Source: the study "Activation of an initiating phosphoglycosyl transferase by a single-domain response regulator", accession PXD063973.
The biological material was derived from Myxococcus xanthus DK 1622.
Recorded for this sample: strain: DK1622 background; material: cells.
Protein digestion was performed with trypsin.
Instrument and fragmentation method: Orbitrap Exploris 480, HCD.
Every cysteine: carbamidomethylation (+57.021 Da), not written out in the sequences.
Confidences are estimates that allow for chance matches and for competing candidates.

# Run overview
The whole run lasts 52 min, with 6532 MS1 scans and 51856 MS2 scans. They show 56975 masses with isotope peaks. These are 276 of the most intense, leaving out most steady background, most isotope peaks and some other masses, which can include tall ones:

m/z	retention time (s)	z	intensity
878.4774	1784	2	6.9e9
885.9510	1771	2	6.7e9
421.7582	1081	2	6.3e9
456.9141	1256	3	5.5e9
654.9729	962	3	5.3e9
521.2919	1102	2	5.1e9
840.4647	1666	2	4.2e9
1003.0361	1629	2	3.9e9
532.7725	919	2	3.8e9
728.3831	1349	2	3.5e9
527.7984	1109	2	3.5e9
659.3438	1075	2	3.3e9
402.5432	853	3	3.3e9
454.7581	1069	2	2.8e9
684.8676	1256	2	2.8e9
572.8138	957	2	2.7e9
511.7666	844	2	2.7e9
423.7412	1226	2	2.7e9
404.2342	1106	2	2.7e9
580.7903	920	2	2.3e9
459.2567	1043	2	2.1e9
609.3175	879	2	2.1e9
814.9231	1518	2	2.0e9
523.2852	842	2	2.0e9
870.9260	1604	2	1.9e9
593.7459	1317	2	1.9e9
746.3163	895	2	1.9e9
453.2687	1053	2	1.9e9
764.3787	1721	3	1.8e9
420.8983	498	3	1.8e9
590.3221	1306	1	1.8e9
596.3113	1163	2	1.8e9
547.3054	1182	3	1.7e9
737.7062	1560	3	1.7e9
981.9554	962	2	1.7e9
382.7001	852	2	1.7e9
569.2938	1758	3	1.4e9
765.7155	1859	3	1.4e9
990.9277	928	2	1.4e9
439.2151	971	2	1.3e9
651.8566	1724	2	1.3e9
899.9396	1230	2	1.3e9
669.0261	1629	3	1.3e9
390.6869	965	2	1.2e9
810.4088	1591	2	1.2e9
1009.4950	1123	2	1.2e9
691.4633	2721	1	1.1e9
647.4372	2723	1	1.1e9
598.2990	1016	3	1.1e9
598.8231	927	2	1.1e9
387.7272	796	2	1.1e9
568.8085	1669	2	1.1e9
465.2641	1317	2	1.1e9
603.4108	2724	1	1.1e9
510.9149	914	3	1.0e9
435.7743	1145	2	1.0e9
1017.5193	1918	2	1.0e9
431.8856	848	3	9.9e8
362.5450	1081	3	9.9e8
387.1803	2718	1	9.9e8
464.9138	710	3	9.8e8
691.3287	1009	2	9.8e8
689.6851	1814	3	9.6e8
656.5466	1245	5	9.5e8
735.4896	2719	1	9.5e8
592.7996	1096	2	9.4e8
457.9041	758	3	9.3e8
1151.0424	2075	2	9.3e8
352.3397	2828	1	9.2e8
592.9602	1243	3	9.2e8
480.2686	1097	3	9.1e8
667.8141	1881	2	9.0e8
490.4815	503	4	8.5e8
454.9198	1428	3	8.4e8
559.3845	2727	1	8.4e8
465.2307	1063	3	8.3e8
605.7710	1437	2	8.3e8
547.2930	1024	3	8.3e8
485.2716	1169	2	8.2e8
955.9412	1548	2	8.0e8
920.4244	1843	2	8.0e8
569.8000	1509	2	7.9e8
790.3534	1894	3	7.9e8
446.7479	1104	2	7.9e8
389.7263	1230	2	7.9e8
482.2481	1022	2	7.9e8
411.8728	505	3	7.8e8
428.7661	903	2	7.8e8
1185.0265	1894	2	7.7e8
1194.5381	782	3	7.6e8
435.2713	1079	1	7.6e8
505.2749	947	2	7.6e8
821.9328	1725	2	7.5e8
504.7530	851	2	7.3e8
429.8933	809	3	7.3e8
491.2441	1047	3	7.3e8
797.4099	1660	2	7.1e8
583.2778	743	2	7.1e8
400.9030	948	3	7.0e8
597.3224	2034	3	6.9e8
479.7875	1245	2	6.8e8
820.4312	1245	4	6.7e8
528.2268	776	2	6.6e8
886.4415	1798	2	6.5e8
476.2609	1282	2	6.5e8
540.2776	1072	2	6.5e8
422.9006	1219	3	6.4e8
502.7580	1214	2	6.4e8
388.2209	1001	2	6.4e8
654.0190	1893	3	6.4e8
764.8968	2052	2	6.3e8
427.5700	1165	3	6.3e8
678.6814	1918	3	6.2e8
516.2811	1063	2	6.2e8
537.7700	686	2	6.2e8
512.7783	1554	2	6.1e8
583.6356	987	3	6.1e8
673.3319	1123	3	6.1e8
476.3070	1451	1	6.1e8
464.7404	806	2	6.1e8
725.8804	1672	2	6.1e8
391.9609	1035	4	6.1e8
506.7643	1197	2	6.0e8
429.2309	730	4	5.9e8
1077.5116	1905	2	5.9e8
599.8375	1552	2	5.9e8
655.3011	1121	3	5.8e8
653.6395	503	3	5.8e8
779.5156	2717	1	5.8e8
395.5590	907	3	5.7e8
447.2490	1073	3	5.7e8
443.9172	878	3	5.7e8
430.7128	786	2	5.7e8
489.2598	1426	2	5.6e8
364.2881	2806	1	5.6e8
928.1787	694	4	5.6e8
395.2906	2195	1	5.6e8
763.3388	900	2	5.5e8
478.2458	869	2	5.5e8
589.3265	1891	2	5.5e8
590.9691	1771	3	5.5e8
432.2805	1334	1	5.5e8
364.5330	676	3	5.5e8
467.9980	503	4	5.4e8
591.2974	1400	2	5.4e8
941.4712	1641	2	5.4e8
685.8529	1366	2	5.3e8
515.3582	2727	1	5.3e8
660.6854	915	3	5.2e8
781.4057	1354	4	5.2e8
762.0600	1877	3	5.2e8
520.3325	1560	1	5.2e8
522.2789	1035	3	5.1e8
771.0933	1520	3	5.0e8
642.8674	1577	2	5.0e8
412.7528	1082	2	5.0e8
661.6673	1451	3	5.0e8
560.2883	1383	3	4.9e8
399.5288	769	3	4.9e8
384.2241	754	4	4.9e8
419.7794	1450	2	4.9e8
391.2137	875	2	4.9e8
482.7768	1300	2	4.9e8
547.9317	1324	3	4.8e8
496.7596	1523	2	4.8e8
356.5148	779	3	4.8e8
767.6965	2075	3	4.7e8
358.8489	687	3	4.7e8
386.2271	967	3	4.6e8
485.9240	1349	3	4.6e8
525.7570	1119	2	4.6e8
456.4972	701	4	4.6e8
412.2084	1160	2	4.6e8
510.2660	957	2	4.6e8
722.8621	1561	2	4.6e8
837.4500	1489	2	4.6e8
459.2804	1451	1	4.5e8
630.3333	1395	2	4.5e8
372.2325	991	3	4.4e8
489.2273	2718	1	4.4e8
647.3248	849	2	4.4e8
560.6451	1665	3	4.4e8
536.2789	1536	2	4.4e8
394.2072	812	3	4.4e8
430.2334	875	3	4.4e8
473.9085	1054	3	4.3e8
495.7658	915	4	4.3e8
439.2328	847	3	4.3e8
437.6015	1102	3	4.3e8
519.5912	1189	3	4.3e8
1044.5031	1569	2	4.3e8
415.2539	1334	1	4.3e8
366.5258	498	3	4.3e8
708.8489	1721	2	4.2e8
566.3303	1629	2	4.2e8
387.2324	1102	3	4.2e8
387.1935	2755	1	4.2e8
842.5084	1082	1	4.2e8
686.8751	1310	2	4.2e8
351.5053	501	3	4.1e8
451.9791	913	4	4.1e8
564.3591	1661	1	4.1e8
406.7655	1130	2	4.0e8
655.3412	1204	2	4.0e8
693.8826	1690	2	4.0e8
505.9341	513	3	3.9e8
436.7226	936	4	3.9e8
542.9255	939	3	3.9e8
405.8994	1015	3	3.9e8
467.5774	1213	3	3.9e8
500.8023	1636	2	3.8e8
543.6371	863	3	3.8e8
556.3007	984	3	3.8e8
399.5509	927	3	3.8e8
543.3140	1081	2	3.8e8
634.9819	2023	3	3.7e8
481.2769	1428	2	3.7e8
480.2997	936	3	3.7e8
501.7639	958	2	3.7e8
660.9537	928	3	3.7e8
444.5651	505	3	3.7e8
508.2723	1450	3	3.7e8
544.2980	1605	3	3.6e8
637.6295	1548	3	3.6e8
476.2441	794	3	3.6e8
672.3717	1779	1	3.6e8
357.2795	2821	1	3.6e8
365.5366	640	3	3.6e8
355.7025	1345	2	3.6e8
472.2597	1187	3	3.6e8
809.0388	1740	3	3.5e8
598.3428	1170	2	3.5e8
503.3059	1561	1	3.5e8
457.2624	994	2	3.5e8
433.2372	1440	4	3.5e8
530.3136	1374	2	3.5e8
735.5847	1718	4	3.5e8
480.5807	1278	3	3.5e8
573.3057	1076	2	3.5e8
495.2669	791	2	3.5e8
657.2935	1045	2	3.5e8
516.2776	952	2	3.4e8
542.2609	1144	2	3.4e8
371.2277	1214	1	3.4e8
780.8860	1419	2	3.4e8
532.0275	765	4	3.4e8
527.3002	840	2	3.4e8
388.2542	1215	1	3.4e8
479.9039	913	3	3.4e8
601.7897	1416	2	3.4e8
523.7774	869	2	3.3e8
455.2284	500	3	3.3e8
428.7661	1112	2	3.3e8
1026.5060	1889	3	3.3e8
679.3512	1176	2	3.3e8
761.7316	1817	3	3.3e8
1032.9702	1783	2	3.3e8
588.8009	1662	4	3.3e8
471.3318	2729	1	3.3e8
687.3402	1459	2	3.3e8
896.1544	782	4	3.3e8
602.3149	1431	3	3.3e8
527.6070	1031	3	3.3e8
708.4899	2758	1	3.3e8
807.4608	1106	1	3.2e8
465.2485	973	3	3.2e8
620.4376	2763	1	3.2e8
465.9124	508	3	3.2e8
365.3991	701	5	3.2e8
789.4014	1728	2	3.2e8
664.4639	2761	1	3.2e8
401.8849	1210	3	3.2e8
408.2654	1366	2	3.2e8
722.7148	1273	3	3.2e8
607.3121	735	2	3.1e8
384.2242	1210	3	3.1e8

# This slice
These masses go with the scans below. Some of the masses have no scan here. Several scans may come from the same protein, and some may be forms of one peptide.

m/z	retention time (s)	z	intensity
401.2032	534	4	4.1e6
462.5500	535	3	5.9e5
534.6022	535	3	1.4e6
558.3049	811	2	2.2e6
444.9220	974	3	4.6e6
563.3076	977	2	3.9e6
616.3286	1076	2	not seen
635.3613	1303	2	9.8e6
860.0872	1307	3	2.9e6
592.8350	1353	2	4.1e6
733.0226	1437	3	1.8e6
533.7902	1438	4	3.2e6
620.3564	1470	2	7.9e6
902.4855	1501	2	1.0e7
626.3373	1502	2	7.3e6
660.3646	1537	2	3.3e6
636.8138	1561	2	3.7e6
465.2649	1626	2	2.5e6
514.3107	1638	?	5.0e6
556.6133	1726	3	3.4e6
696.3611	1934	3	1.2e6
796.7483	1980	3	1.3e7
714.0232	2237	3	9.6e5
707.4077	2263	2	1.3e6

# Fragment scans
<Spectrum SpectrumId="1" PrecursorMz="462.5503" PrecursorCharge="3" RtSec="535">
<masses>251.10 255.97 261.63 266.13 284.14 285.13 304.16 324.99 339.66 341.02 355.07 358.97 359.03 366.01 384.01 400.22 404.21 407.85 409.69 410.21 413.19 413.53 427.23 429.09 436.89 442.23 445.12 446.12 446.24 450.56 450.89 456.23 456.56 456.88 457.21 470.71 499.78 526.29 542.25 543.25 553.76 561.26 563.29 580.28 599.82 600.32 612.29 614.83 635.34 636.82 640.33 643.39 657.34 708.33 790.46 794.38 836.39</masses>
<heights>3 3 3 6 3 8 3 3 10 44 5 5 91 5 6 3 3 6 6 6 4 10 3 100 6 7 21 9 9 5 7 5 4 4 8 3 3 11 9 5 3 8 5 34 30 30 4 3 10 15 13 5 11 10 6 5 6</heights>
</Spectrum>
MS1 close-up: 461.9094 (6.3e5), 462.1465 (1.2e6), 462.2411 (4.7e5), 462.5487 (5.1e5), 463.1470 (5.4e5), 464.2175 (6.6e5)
Ions assigned: 304.16 (y2+ +ER) | 446.24 (y4+ +AA) | 561.26 (y5+ +D) | 708.33 (y6+ +F) | 836.39 (y7+ +Q) | 413.53 (y10+++ +HQH) | 285.13 (b2+ +FH) | 413.19 (b3+ +Q) | 339.66 (b5++ +HQ) | 470.71 (b7++ +FD) | 543.25 (y5-H2O+) | 409.69 (y7-H2O++) | 542.25 (y9-H2O++) | 456.88 (precursor-NH3+++)
Sequence: FHQHQFDAAER
Chance of being right: 90%
Source protein: Adventurous gliding motility protein (MXAN_2915, Q1D897)

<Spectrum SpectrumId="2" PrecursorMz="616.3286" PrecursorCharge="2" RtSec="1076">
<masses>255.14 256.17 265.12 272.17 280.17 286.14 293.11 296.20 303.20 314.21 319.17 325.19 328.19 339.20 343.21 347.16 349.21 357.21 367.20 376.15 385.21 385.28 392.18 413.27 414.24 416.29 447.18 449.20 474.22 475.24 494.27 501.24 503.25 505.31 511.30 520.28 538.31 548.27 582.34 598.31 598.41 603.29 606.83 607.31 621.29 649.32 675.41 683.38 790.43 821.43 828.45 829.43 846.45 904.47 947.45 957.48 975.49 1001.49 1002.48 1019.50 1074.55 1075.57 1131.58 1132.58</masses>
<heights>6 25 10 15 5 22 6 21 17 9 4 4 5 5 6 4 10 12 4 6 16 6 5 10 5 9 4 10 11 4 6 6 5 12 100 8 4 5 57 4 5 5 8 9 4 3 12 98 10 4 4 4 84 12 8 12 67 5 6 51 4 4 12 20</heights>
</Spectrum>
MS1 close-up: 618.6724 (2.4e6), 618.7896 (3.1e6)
Ions assigned: 349.21 (y3+ +TTK) | 505.31 (y5+ +GV) | 675.41 (y7+ +GL) | 790.43 (y8+ +D) | 904.47 (y9+ +N) | 1019.50 (y10+ +D) | 1132.58 (y11+ +L) | 328.19 (b3+ +VLD) | 1001.49 (y10-H2O+) | 1002.48 (y10-NH3+) | 501.24 (y10-H2O++)
Sequence: VLDNDGLGVTTK
Chance of being right: 99%
Source protein: DifB protein (difB, Q1CXR1)

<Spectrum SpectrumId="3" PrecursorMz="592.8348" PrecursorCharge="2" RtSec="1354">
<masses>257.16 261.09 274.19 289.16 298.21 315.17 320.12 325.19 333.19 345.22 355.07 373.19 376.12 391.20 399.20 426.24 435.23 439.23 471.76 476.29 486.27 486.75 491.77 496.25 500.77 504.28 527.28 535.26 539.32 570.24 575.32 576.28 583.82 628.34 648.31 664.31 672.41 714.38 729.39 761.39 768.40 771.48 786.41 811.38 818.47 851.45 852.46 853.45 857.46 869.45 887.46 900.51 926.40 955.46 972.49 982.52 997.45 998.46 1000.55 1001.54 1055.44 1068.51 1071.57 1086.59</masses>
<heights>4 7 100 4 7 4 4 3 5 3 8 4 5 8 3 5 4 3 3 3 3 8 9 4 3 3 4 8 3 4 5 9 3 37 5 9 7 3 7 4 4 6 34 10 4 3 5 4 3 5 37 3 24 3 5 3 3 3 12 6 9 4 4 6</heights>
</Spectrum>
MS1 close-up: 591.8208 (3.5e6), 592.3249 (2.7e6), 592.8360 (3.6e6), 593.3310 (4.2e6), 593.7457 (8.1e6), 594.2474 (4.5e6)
Ions assigned: 289.16 (y2+ +NR) | 628.34 (y5+ +PLE) | 729.39 (y6+ +T) | 786.41 (y7+ +G) | 887.46 (y8+ +T) | 1000.55 (y9+ +L) | 500.77 (y9++) | 1071.57 (y10+ +A) | 298.21 (b3+ +LAL) | 768.40 (y7-H2O+) | 869.45 (y8-H2O+) | 435.23 (y8-H2O++) | 982.52 (y9-H2O+) | 491.77 (y9-H2O++) | 527.28 (y10-H2O++) | 539.32 (b6-H2O+) | 583.82 (precursor-H2O++)
Sequence: LALTGTPLENR
Chance of being right: 99%
Source protein: SNF2/helicase domain protein (MXAN_5351, Q1D1H2)
Probably mixed in: MEDFESSWR (2+, m/z 593.75): 261.09 (b2+) | 376.12 (b3+) | 535.26 (y4+) | 664.31 (y5+) | 811.38 (y6+) | 926.40 (y7+) | 1055.44 (y8+)

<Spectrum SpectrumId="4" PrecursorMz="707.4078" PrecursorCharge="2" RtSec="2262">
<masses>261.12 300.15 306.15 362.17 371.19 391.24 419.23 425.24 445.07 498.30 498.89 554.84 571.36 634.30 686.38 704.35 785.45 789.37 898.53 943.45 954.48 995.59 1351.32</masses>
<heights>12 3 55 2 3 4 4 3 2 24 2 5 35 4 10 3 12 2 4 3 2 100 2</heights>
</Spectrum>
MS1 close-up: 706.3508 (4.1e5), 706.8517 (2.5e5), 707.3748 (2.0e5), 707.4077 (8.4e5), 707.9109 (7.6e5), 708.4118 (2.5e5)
Ions assigned: 571.36 (y5+) | 686.38 (y6+ +D) | 785.45 (y7+ +V) | 898.53 (y8+ +L) | 995.59 (y9+ +P) | 498.30 (y9++) | 554.84 (y10++ +L) | 306.15 (b3+ +SAF) | 419.23 (b4+ +L) | 391.24 (a4+) | 425.24 (int. PLVD)
Sequence: SAFLPLVDPLVSR
Chance of being right: 99%
Source protein: Lantibiotic modification protein (MXAN_2857, Q1D8F5)

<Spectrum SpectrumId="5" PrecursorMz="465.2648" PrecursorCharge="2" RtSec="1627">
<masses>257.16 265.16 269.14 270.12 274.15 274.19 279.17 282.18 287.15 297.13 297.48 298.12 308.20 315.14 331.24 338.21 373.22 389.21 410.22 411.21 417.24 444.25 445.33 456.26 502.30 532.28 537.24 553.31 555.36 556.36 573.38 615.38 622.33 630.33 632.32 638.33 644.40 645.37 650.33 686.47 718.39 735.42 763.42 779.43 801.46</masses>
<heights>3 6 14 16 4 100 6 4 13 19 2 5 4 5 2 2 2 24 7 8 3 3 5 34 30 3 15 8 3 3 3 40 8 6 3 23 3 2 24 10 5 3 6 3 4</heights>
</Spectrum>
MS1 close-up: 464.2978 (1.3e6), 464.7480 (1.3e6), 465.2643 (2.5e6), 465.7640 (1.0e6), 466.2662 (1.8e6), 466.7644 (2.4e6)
Ions assigned: 274.19 (y2+ +VR) | 389.21 (y3+ +D) | 502.30 (y4+ +I) | 615.38 (y5+ +I) | 308.20 (y5++) | 801.46 (y6+ +W) | 315.14 (b2+ +QW) | 257.16 (y2-NH3+) | 297.13 (b2-H2O+) | 298.12 (b2-NH3+) | 410.22 (b3-H2O+) | 411.21 (b3-NH3+) | 638.33 (b5-H2O+) | 287.15 (a2+) | 456.26 (precursor-H2O++)
Sequence: QWIIDVR
Chance of being right: 99%
Source protein: SNF2/helicase domain protein (MXAN_5351, Q1D1H2)

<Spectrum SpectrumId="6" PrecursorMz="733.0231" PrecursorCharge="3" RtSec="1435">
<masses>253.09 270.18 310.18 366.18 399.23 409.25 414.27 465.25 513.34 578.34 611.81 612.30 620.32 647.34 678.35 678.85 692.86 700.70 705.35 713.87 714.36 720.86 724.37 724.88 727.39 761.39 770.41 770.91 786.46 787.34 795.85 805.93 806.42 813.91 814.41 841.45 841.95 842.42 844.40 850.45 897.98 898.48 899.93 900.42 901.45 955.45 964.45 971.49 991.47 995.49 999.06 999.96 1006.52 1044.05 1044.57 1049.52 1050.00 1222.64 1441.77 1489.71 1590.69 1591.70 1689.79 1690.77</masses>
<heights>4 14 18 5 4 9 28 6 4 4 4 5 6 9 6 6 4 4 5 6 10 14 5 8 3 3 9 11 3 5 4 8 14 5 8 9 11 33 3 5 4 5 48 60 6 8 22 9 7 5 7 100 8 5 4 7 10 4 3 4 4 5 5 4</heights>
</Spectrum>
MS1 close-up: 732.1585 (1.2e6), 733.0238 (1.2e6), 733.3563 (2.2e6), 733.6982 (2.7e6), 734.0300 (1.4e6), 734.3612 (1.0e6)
Ions assigned: 310.18 (y2+ +YK) | 409.25 (y3+ +V) | 611.81 (y11++) | 647.34 (y12++ +A) | 720.86 (y13++ +F) | 813.91 (y14++ +W) | 842.42 (y15++ +G) | 899.93 (y16++ +N[+0.9840]) | 964.45 (y17++ +E) | 999.96 (y18++ +A) | 1049.52 (y19++ +V) | 270.18 (b3+ +VVA) | 399.23 (b4+ +E) | 955.45 (y17-H2O++) | 991.47 (y18-NH3++) | 814.41 (y14++ isotope) | 900.42 (y16++ isotope)
Sequence: VVAEN[+0.9840]GWFAARPSGTEDVYK
Chance of being right: 99%
Source protein: Phosphoglucomutase (pgm, Q1D2S8)

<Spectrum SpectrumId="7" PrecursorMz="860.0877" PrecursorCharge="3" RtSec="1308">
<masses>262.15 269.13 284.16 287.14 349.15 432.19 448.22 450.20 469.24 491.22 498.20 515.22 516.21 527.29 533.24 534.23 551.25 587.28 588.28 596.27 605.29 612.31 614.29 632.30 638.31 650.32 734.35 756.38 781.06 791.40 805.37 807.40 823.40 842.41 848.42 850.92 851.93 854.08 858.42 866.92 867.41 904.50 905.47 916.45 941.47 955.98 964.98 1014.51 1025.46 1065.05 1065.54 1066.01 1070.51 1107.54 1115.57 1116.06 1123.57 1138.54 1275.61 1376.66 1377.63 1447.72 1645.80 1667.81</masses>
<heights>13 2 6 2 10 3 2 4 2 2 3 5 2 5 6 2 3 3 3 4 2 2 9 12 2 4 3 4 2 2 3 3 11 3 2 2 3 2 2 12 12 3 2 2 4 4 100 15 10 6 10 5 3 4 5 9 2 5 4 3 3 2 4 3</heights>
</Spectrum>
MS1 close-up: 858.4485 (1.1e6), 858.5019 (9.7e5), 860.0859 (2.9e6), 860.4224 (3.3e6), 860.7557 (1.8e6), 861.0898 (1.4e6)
Ions assigned: 262.15 (y2+ +SR) | 491.22 (y5+ +GGD) | 734.35 (y8+ +SGV) | 805.37 (y9+ +A) | 1025.46 (y11+ +GY) | 1138.54 (y12+ +L) | 1275.61 (y13+ +H) | 638.31 (y13++) | 1376.66 (y14+ +T) | 1447.72 (y15+ +A) | 1645.80 (y17+ +PT) | 823.40 (y17++) | 866.92 (y18++ +S) | 916.45 (y19++ +V) | 964.98 (y20++ +P) | 1014.51 (y21++ +V) | 1065.05 (y22++ +T) | 1115.57 (y23++ +T) | 349.15 (b3+ +YGQ) | 450.20 (b4+ +T) | 551.25 (b5+ +T) | 650.32 (b6+ +V) | 287.14 (y6-NH3++) | 858.42 (y18-NH3++) | 955.98 (y20-H2O++) | 432.19 (b4-H2O+) | 533.24 (b5-H2O+) | 632.30 (b6-H2O+) | 854.08 (precursor-H2O+++) | 284.16 (int. PVS)
Sequence: YGQTTVPVSPTATHLGYASGVGGDSR
Chance of being right: 99%
Source protein: SNF2/helicase domain protein (MXAN_5351, Q1D1H2)

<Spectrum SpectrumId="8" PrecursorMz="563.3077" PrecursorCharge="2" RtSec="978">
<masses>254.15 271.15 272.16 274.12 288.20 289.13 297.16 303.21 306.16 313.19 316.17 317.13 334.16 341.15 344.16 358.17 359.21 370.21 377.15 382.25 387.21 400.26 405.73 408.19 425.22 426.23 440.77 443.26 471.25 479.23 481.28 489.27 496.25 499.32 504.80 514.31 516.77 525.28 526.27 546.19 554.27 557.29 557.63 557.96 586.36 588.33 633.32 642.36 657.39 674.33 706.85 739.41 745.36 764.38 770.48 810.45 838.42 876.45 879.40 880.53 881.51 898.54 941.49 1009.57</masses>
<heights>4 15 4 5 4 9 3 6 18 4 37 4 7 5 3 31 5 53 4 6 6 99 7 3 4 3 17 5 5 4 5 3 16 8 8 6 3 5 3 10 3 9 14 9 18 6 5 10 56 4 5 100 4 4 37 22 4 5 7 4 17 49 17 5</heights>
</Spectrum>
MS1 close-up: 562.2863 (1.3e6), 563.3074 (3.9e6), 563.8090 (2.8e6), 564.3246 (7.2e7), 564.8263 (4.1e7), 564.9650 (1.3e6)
Ions assigned: 443.26 (y4+) | 642.36 (y7+ +GAA) | 739.41 (y8+ +P) | 370.21 (y8++) | 810.45 (y9+ +A) | 405.73 (y9++) | 941.49 (y10+ +M) | 471.25 (y10++) | 316.17 (b3+ +ALM) | 387.21 (b4+ +A) | 426.23 (y4-NH3+) | 359.21 (a4+) | 297.16 (int. QAP) | 425.22 (int. PGAAQ) | 496.25 (int. PGAAQA)
Sequence: ALMAPGAAQAPK
Chance of being right: 99%
Source protein: DifB protein (difB, Q1CXR1)

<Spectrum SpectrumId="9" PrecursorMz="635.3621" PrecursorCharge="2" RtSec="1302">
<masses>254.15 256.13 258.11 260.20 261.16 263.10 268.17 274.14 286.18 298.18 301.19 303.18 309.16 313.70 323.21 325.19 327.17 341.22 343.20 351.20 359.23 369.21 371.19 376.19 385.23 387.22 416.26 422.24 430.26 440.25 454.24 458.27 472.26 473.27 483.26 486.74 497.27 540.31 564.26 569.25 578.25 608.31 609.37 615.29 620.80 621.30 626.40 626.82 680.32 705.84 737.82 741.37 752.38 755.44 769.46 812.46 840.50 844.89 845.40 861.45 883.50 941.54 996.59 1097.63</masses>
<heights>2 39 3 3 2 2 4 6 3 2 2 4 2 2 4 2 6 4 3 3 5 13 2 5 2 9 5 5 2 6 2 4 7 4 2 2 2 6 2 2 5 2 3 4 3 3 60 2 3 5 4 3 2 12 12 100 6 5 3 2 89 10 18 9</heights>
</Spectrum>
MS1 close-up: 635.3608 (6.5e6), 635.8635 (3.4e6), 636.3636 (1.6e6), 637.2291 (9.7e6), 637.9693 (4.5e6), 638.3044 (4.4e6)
Ions assigned: 303.18 (y2+ +QR) | 416.26 (y3+ +L) | 626.40 (y5+ +PI) | 755.44 (y6+ +E) | 812.46 (y7+ +G) | 883.50 (y8+ +A) | 996.59 (y9+ +L) | 1097.63 (y10+ +T) | 274.14 (b3+ +ATT) | 387.22 (b4+ +L) | 458.27 (b5+ +A) | 741.37 (b8+ +GEP) | 609.37 (y5-NH3+) | 540.31 (y10-H2O++) | 256.13 (b3-H2O+) | 369.21 (b4-H2O+) | 440.25 (b5-H2O+) | 497.27 (b6-H2O+) | 359.23 (a4+) | 430.26 (a5+) | 258.11 (int. AGE) | 268.17 (int. TLA-H2O) | 286.18 (int. TLA) | 343.20 (int. TLAG) | 371.19 (int. LAGE)
Sequence: ATTLAGEPILQR
Chance of being right: 99%
Source protein: Phosphoglucomutase (pgm, Q1D2S8)

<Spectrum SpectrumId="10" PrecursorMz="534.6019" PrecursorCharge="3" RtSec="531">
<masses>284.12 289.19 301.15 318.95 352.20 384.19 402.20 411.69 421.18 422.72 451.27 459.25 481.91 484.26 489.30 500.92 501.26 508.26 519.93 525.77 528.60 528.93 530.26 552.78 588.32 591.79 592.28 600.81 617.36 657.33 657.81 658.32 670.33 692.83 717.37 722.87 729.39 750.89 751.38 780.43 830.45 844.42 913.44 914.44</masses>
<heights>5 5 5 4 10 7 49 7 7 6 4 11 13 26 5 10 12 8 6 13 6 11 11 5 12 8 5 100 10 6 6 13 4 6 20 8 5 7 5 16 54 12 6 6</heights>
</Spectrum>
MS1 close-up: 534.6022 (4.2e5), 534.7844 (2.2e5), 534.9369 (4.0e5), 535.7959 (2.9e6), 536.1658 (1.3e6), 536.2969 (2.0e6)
Ions assigned: 289.19 (y3+ +AAK) | 489.30 (y5+ +SL) | 617.36 (y6+ +Q) | 780.43 (y7+ +Y) | 459.25 (y8++ +H) | 600.81 (y11++ +PGE) | 658.32 (y12++ +D) | 481.91 (y13+++ +K) | 500.92 (y14+++ +G) | 402.20 (b4+) | 411.69 (b8++) | 692.83 (b13++) | 384.19 (b4-H2O+) | 528.60 (precursor-H2O+++) | 528.93 (precursor-NH3+++) | 284.12 (int. PGE) | 301.15 (int. GKD) | 421.18 (int. PGEH) | 501.26 (y14+++ isotope)
Sequence: TGKDPGEHYQSLAAK
Chance of being right: 99%
Source protein: Phosphoglucomutase (pgm, Q1D2S8)
Probably mixed in: THLEHIYR (2+, m/z 534.78): 352.20 (b3+) | 588.32 (y4+) | 717.37 (y5+) | 830.45 (y6+)

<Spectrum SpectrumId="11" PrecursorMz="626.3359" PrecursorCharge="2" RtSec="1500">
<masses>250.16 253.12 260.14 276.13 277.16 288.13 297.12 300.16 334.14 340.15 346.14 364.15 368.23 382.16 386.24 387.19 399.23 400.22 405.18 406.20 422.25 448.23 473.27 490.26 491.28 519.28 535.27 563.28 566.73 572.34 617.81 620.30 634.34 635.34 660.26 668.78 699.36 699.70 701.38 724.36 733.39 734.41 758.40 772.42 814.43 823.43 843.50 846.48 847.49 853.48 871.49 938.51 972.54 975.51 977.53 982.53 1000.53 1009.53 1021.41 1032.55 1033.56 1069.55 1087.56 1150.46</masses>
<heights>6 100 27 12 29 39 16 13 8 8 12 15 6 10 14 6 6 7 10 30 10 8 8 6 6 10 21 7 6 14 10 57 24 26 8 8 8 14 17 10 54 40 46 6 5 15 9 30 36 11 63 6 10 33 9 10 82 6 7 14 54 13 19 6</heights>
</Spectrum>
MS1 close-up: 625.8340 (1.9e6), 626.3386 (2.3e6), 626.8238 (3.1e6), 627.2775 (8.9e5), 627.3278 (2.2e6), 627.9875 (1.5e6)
Ions assigned: 563.28 (y5+) | 620.30 (y6+ +G) | 733.39 (y7+ +L) | 846.48 (y8+ +I) | 975.51 (y9+ +E) | 277.16 (b2+ +YL) | 406.20 (b3+ +E) | 519.28 (b4+ +I) | 772.42 (b7-H2O+) | 617.81 (precursor-NH3++)
Sequence: YLEILGTSAER
Chance of being right: 90%
Source protein: Adventurous gliding motility protein (MXAN_2915, Q1D897)

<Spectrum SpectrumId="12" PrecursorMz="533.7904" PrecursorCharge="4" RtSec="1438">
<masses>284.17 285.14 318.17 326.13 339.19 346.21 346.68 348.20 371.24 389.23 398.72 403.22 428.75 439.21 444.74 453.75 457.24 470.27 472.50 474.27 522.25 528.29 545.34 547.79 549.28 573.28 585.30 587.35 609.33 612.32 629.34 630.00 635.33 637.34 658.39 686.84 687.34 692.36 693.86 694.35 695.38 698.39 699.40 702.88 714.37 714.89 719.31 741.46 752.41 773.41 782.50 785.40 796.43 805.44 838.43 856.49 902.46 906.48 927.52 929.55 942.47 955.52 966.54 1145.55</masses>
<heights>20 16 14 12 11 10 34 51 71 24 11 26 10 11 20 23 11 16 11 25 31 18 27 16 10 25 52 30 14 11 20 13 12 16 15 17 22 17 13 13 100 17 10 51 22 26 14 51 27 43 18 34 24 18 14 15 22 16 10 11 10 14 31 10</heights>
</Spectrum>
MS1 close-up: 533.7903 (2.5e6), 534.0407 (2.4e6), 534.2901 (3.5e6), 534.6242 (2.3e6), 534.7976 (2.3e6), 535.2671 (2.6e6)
Ions assigned: 545.34 (y4+) | 741.46 (y6+ +PV) | 371.24 (y6++) | 856.49 (y7+ +D) | 428.75 (y7++) | 927.52 (y8+ +A) | 838.43 (y15++) | 629.34 (y17+++ +PL) | 687.34 (b13-H2O++) | 785.40 (b15-H2O++)
Sequence: FVPLKDGTFAEADPVEIKR
Chance of being right: 90%
Source protein: SNF2/helicase domain protein (MXAN_5351, Q1D1H2)
Probably mixed in: NKLNDLEDALQQAK (3+, m/z 533.95): 346.21 (y3+) | 470.27 (b4+) | 585.30 (b5+) | 587.35 (y5+) | 658.39 (y6+) | 698.39 (b6+) | 773.41 (y7+) | 902.46 (y8+)

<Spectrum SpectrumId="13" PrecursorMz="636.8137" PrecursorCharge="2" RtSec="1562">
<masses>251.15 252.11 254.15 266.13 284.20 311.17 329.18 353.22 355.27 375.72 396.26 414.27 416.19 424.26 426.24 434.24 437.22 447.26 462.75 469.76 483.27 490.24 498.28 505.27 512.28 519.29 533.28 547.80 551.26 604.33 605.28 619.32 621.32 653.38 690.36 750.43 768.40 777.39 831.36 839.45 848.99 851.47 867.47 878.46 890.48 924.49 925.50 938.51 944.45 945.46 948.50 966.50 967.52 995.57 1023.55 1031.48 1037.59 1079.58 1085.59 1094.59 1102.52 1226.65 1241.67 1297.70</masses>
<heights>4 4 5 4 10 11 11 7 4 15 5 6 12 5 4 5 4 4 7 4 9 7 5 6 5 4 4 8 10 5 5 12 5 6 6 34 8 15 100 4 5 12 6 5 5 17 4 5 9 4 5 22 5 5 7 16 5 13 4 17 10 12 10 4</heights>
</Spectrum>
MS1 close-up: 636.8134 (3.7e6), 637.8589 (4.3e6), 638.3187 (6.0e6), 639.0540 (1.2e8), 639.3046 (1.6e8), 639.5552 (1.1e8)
Ions assigned: 490.24 (y3+ +WER) | 831.36 (y6+ +PED) | 416.19 (y6++) | 944.45 (y7+ +L) | 1031.48 (y8+ +S) | 1102.52 (y9+ +A) | 329.18 (b4+) | 311.17 (b4-H2O+) | 424.26 (b5-H2O+)
Sequence: GLASLPEDWER
Chance of being right: 99%
Source protein: SNF2/helicase domain protein (MXAN_5351, Q1D1H2)
Probably mixed in: ILGVVTRPEGQVAFIDTPGIHQAK (4+, m/z 637.36): 284.20 (b3+) | 483.27 (y4+) | 653.38 (y6+) | 750.43 (y7+) | 851.47 (y8+) | 966.50 (y9+) | 1079.58 (y10+) | 1226.65 (y11+)

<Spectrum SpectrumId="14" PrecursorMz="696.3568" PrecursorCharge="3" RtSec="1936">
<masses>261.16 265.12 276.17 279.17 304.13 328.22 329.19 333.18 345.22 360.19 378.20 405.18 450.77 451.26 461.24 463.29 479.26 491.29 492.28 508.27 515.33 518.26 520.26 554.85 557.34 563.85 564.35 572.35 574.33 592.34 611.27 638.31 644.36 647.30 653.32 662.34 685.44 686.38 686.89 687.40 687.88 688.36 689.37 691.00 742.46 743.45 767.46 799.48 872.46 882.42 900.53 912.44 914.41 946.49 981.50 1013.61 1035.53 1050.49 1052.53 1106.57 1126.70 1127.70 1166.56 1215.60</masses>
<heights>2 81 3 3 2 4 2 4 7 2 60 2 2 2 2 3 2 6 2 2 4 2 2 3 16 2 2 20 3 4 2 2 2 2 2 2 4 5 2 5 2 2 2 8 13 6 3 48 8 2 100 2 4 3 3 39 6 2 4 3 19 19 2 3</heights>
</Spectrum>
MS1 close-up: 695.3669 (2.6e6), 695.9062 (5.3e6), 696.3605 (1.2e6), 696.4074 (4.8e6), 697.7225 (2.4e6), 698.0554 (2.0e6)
Ions assigned: 276.17 (y2+ +TR) | 557.34 (y5+ +PIA) | 279.17 (y5++) | 686.38 (y6+ +E) | 872.46 (y7+ +W) | 1035.53 (y8+ +Y) | 518.26 (y8++) | 1106.57 (y9+ +A) | 882.42 (b10+) | 981.50 (b11+ +V) | 1052.53 (b12+ +A) | 1215.60 (b13+ +Y) | 329.19 (y3-H2O+)
Sequence: IGADPLGGSNVAYWEPIATR
Chance of being right: 90%
Source protein: Phosphoglucomutase (pgm, Q1D2S8)
Probably mixed in: TYLITGGLGGIGLR (2+, m/z 695.91): 265.12 (b2+) | 345.22 (y3+) | 378.20 (b3+) | 491.29 (b4+) | 515.33 (y5+) | 572.35 (y6+) | 592.34 (b5+) | 685.44 (y7+) | 742.46 (y8+) | 799.48 (y9+) | 900.53 (y10+) | 1013.61 (y11+) | 1126.70 (y12+)

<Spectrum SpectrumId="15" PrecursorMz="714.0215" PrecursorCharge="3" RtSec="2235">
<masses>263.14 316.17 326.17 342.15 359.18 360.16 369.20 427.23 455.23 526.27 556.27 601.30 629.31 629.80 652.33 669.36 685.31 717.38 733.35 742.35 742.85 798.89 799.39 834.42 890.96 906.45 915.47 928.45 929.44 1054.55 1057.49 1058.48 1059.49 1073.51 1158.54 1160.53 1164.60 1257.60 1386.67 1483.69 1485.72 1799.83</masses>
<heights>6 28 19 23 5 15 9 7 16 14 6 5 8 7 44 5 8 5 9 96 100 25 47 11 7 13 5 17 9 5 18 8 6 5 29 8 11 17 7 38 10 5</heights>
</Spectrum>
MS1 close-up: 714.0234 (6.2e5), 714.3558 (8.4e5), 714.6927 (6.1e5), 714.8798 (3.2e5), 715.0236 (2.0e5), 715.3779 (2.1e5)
Ions assigned: 369.20 (y3+ +GHR) | 652.33 (y5+ +PW) | 799.39 (y6+ +F) | 928.45 (y7+ +E) | 1057.49 (y8+ +E) | 1158.54 (y9+ +T) | 1257.60 (y10+ +V) | 629.31 (y10++) | 1483.69 (y12+ +PE) | 742.35 (y12++) | 798.89 (y13++ +L) | 834.42 (y14++ +A) | 890.96 (y15++ +L) | 360.16 (b3+ +EVM) | 685.31 (y11-NH3++) | 733.35 (y12-H2O++) | 342.15 (b3-H2O+) | 455.23 (b4-H2O+) | 526.27 (b5-H2O+) | 316.17 (int. MLA) | 326.17 (int. PEV) | 742.85 (y12++ isotope)
Sequence: EVMLALPEVTEEFPWGHR
Chance of being right: 99%
Source protein: DifB protein (difB, Q1CXR1)

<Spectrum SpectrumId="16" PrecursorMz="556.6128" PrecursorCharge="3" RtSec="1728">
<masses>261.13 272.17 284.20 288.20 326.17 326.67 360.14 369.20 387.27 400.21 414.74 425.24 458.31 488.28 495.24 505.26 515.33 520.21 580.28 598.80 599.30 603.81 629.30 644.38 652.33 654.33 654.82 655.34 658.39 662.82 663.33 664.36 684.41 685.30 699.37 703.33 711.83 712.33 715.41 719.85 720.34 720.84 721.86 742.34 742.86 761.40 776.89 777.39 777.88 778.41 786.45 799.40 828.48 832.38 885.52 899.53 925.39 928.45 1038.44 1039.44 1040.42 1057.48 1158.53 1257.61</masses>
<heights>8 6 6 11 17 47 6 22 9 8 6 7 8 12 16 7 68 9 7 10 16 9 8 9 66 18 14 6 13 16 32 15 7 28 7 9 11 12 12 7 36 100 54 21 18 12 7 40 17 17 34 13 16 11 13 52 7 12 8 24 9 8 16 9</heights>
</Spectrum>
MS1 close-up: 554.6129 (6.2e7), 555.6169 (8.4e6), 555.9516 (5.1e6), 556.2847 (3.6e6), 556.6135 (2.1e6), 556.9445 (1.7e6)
Relative to scan 15, the neutral mass is about 472.23 Da lighter. Shared peaks include that scan's y5+, y6+, y7+, y8+, y9+, y10+, y10++ and y12++.
Ions assigned: 369.20 (y3+ +GHR) | 652.33 (y5+ +PW) | 326.67 (y5++) | 799.40 (y6+ +F) | 400.21 (y6++) | 928.45 (y7+ +E) | 1057.48 (y8+ +E) | 1158.53 (y9+ +T) | 1257.61 (y10+ +V) | 629.30 (y10++) | 742.34 (y12++ +PE) | 495.24 (y12+++) | 685.30 (y11-NH3++) | 326.17 (int. PEV) | 360.14 (int. TEE)
Sequence: ALPEVTEEFPWGHR
Chance of being right: 99%
Source protein: DifB protein (difB, Q1CXR1)

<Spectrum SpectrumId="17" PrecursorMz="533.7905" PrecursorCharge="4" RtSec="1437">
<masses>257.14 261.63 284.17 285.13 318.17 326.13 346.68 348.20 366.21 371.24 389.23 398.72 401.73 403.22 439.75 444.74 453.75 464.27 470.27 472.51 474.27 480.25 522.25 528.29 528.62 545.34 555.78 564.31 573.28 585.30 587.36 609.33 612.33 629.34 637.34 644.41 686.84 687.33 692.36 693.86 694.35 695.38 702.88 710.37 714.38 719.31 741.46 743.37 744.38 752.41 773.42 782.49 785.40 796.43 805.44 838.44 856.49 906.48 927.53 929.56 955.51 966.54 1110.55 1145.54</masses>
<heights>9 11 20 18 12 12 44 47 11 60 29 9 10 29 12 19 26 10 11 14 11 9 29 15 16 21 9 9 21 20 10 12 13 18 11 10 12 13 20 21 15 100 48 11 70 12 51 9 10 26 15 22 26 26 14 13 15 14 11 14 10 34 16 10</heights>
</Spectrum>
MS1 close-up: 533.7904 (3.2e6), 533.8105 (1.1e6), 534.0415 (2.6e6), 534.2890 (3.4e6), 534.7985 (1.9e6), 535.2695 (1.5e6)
The same precursor as scan 12 and at about the same time. Shared peaks include scan 12's y4+, y6+, y6++, y7+, y8+, y15++ and y17+++.
Ions assigned: 545.34 (y4+) | 644.41 (y5+ +V) | 741.46 (y6+ +P) | 371.24 (y6++) | 856.49 (y7+ +D) | 927.53 (y8+ +A) | 464.27 (y8++) | 564.31 (y10++ +AE) | 838.44 (y15++) | 629.34 (y17+++ +PL) | 785.40 (b15-H2O++)
Sequence: FVPLKDGTFAEADPVEIKR
Chance of being right: 90%
Source protein: SNF2/helicase domain protein (MXAN_5351, Q1D1H2)
Probably mixed in: NKLNDLEDALQQAK (3+, m/z 533.95): 470.27 (b4+) | 474.27 (y4+) | 585.30 (b5+) | 587.36 (y5+) | 773.42 (y7+)

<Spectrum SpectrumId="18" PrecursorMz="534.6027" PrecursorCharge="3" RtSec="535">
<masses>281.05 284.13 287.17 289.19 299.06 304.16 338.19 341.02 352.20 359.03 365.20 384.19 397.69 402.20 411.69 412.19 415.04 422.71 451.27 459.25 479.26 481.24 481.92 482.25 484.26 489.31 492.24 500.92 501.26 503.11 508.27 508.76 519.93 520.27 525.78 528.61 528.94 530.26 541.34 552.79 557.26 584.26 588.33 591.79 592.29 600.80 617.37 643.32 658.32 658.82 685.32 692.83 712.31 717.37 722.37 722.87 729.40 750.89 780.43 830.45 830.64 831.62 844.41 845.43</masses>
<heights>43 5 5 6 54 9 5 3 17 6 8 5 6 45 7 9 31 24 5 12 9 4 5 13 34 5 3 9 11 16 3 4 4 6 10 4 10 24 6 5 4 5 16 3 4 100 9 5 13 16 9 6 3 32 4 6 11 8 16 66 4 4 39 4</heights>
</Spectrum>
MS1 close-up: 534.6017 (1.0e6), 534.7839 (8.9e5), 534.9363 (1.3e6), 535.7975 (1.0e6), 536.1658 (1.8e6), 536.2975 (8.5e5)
Same precursor as scan 10 and at about the same time. Recurring here: scan 10's y5+, y6+, y7+, y8++, y11++, y12++, y13+++ and y14+++.
Ions assigned: 289.19 (y3+ +AAK) | 489.31 (y5+ +SL) | 617.37 (y6+ +Q) | 780.43 (y7+ +Y) | 459.25 (y8++ +H) | 600.80 (y11++ +PGE) | 658.32 (y12++ +D) | 722.37 (y13++ +K) | 481.92 (y13+++) | 750.89 (y14++ +G) | 500.92 (y14+++) | 287.17 (b3+ +TGK) | 402.20 (b4+ +D) | 685.32 (b7+ +PGE) | 411.69 (b8++ +H) | 557.26 (b10++ +YQ) | 692.83 (b13++ +SLA) | 591.79 (y11-H2O++) | 592.29 (y11-NH3++) | 384.19 (b4-H2O+) | 481.24 (b5-H2O+) | 528.61 (precursor-H2O+++) | 528.94 (precursor-NH3+++) | 284.13 (int. PGE) | 712.31 (int. PGEHYQ) | 501.26 (y14+++ isotope) | 658.82 (y12++ isotope)
Sequence: TGKDPGEHYQSLAAK
Chance of being right: 99%
Source protein: Phosphoglucomutase (pgm, Q1D2S8)

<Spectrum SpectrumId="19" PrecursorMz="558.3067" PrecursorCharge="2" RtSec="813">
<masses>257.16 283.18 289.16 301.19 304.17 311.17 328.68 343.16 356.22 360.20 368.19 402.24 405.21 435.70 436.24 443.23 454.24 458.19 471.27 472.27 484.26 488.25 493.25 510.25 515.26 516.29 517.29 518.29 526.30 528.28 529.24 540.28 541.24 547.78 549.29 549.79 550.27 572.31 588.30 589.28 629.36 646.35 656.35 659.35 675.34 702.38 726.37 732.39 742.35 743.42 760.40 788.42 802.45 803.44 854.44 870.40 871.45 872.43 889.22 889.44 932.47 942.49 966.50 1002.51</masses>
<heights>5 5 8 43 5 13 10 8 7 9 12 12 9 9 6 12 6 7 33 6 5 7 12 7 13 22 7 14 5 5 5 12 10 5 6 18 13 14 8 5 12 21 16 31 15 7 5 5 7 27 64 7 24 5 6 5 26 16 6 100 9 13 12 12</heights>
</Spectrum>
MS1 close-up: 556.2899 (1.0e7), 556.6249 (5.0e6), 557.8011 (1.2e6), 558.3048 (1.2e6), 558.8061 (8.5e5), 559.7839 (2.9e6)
Ions assigned: 471.27 (y4+) | 572.31 (y5+ +T) | 659.35 (y6+ +S) | 760.40 (y7+ +T) | 889.44 (y8+ +E) | 1002.51 (y9+ +L) | 356.22 (b3+ +LLE) | 454.24 (y4-NH3+) | 493.25 (y9-NH3++) | 549.79 (precursor-NH3++)
Sequence: LLETSTPQAR
Chance of being right: 99%
Source protein: Lantibiotic modification protein (MXAN_2857, Q1D8F5)

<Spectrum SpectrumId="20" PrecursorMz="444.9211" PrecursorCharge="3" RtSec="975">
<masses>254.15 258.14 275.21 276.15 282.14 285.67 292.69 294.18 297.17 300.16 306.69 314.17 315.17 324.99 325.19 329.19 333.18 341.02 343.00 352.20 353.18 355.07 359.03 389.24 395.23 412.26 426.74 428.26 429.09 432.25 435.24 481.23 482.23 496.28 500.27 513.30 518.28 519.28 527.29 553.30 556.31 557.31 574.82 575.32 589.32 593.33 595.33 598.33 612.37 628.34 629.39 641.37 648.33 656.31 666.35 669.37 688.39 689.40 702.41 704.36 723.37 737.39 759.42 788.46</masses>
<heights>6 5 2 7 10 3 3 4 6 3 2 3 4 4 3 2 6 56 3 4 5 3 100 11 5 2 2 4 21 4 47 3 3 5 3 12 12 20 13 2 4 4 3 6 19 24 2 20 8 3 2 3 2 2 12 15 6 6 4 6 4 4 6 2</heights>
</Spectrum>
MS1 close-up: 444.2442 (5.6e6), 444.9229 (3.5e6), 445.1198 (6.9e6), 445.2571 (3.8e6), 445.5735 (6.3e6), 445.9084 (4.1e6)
Ions assigned: 294.18 (y2+ +FK) | 395.23 (y3+ +T) | 496.28 (y4+ +T) | 593.33 (y5+ +P) | 297.17 (y5++) | 574.82 (y10++) | 513.30 (b5+) | 612.37 (b6+ +V) | 306.69 (b6++) | 575.32 (y5-H2O+) | 704.36 (y6-NH3+)
Sequence: ALKAEVQPTTFK
Chance of being right: 90%
Source protein: SNF2/helicase domain protein (MXAN_5351, Q1D1H2)
Probably mixed in: QGLAELEK (2+, m/z 444.24): 276.15 (y2+) | 389.24 (y3+) | 518.28 (y4+) | 589.32 (y5+) | 702.41 (y6+)

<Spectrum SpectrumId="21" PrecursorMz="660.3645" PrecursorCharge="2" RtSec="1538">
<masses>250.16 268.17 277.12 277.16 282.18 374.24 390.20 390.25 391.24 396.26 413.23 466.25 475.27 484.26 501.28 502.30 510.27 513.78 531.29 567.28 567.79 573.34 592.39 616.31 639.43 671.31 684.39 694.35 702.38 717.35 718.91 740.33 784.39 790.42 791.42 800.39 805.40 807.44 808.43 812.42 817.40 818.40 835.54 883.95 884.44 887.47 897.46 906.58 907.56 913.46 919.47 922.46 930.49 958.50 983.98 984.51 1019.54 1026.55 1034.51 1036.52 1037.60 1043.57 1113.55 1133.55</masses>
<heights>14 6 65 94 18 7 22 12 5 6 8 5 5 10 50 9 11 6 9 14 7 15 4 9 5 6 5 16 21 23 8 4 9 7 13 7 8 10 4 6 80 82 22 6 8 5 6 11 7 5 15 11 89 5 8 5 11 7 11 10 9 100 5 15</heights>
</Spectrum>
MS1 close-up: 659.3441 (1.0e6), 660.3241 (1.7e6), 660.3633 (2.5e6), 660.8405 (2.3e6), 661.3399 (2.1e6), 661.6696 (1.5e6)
Ions assigned: 374.24 (y3+ +NIK) | 502.30 (y4+ +Q) | 573.34 (y5+ +A) | 702.38 (y6+ +E) | 817.40 (y7+ +D) | 930.49 (y8+ +L) | 1043.57 (y9+ +I) | 277.16 (b2+ +YI) | 800.39 (y7-NH3+) | 913.46 (y8-NH3+) | 1026.55 (y9-NH3+) | 513.78 (y9-NH3++) | 818.40 (y7+ isotope)
Sequence: YIILDEAQNIK
Chance of being right: 99%
Source protein: SNF2/helicase domain protein (MXAN_5351, Q1D1H2)
Probably mixed in: WPNDLYLQDR (2+, m/z 660.32): 531.29 (y4+) | 807.44 (y6+) | 922.46 (y7+) | 1133.55 (y9+)

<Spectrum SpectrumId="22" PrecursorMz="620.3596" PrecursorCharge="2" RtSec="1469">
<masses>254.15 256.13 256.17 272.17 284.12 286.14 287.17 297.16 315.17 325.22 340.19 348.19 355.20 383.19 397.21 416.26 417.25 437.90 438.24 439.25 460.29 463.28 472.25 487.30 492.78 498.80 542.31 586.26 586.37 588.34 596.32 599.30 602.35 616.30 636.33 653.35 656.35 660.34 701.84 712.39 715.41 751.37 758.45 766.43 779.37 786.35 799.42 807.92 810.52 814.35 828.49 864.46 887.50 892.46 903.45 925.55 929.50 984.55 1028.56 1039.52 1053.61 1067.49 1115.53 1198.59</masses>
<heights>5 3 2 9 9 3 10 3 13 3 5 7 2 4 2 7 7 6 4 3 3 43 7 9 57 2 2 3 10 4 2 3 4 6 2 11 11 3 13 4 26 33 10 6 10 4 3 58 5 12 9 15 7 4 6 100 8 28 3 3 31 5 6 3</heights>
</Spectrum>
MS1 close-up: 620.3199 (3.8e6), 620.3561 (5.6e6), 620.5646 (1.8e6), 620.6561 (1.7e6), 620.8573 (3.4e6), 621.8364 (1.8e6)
Ions assigned: 460.29 (y4+) | 588.34 (y5+ +Q) | 758.45 (y7+ +GL) | 887.50 (y8+ +E) | 984.55 (y9+ +P) | 492.78 (y9++) | 542.31 (y10++ +V) | 256.17 (b3+ +VGV)
Sequence: VGVPEGLQATLR
Chance of being right: 90%
Source protein: SNF2/helicase domain protein (MXAN_5351, Q1D1H2)

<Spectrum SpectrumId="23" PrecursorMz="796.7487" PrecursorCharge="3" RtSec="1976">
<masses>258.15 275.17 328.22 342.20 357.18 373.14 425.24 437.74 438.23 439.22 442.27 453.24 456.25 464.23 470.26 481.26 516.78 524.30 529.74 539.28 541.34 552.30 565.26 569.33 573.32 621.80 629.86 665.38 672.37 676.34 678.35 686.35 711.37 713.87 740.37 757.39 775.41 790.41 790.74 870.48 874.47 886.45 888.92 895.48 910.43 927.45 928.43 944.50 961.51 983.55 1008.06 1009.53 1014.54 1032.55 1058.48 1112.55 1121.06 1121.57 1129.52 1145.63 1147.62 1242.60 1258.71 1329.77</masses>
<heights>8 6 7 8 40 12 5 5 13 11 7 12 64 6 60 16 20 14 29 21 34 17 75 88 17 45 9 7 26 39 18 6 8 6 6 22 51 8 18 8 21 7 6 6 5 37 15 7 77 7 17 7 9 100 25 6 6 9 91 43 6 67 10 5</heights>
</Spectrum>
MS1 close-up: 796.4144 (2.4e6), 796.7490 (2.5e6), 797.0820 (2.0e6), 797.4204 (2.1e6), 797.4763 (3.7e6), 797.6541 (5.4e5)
Ions assigned: nothing assigned
Sequence: no peptide assigned

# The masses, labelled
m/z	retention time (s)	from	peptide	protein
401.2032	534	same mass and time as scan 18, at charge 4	TGKDPGEHYQSLAAK	pgm
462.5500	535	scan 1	FHQHQFDAAER	Adventurous gliding motility protein (Q1D897)
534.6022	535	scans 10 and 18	TGKDPGEHYQSLAAK	pgm
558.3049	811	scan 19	LLETSTPQAR	Lantibiotic modification protein (Q1D8F5)
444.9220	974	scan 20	ALKAEVQPTTFK	SNF2/helicase domain protein (Q1D1H2)
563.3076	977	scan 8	ALMAPGAAQAPK	difB
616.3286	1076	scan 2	VLDNDGLGVTTK	difB
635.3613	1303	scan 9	ATTLAGEPILQR	pgm
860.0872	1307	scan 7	YGQTTVPVSPTATHLGYASGVGGDSR	SNF2/helicase domain protein (Q1D1H2)
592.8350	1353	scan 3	LALTGTPLENR	SNF2/helicase domain protein (Q1D1H2)
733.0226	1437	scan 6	VVAEN[+0.9840]GWFAARPSGTEDVYK	pgm
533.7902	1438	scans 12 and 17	FVPLKDGTFAEADPVEIKR	SNF2/helicase domain protein (Q1D1H2)
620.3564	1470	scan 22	VGVPEGLQATLR	SNF2/helicase domain protein (Q1D1H2)
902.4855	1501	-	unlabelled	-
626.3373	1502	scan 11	YLEILGTSAER	Adventurous gliding motility protein (Q1D897)
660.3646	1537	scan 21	YIILDEAQNIK	SNF2/helicase domain protein (Q1D1H2)
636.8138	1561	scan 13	GLASLPEDWER	SNF2/helicase domain protein (Q1D1H2)
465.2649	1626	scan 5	QWIIDVR	SNF2/helicase domain protein (Q1D1H2)
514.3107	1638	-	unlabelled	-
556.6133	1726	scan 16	ALPEVTEEFPWGHR	difB
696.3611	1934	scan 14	IGADPLGGSNVAYWEPIATR	pgm
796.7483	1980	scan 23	unlabelled	-
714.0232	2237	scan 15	EVMLALPEVTEEFPWGHR	difB
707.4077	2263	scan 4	SAFLPLVDPLVSR	Lantibiotic modification protein (Q1D8F5)

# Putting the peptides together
- Scans 1 and 11: 2 peptides of Adventurous gliding motility protein (MXAN_2915, Q1D897). These scans cover residues 365-375 and 811-821 of its 946 residues.
- Scans 2, 8, 15 and 16: 4 peptides of DifB protein (difB, Q1CXR1). These scans cover residues 22-39, 52-63 and 124-135 of its 245 residues.
- Scans 3, 5, 7, 12, 13, 17, 20, 21 and 22: 8 peptides of SNF2/helicase domain protein (MXAN_5351, Q1D1H2). These scans cover residues 21-32, 185-191, 396-421, 466-476, 532-550, 609-620, 737-747 and 766-776 of its 1083 residues.
- Scans 4 and 19: 2 peptides of Lantibiotic modification protein (MXAN_2857, Q1D8F5). These scans cover residues 132-144 and 859-868 of its 1107 residues.
- Scans 6, 9, 10, 14 and 18: 4 peptides of Phosphoglucomutase (pgm, Q1D2S8). These scans cover residues 229-248, 424-438, 469-480 and 496-515 of its 545 residues.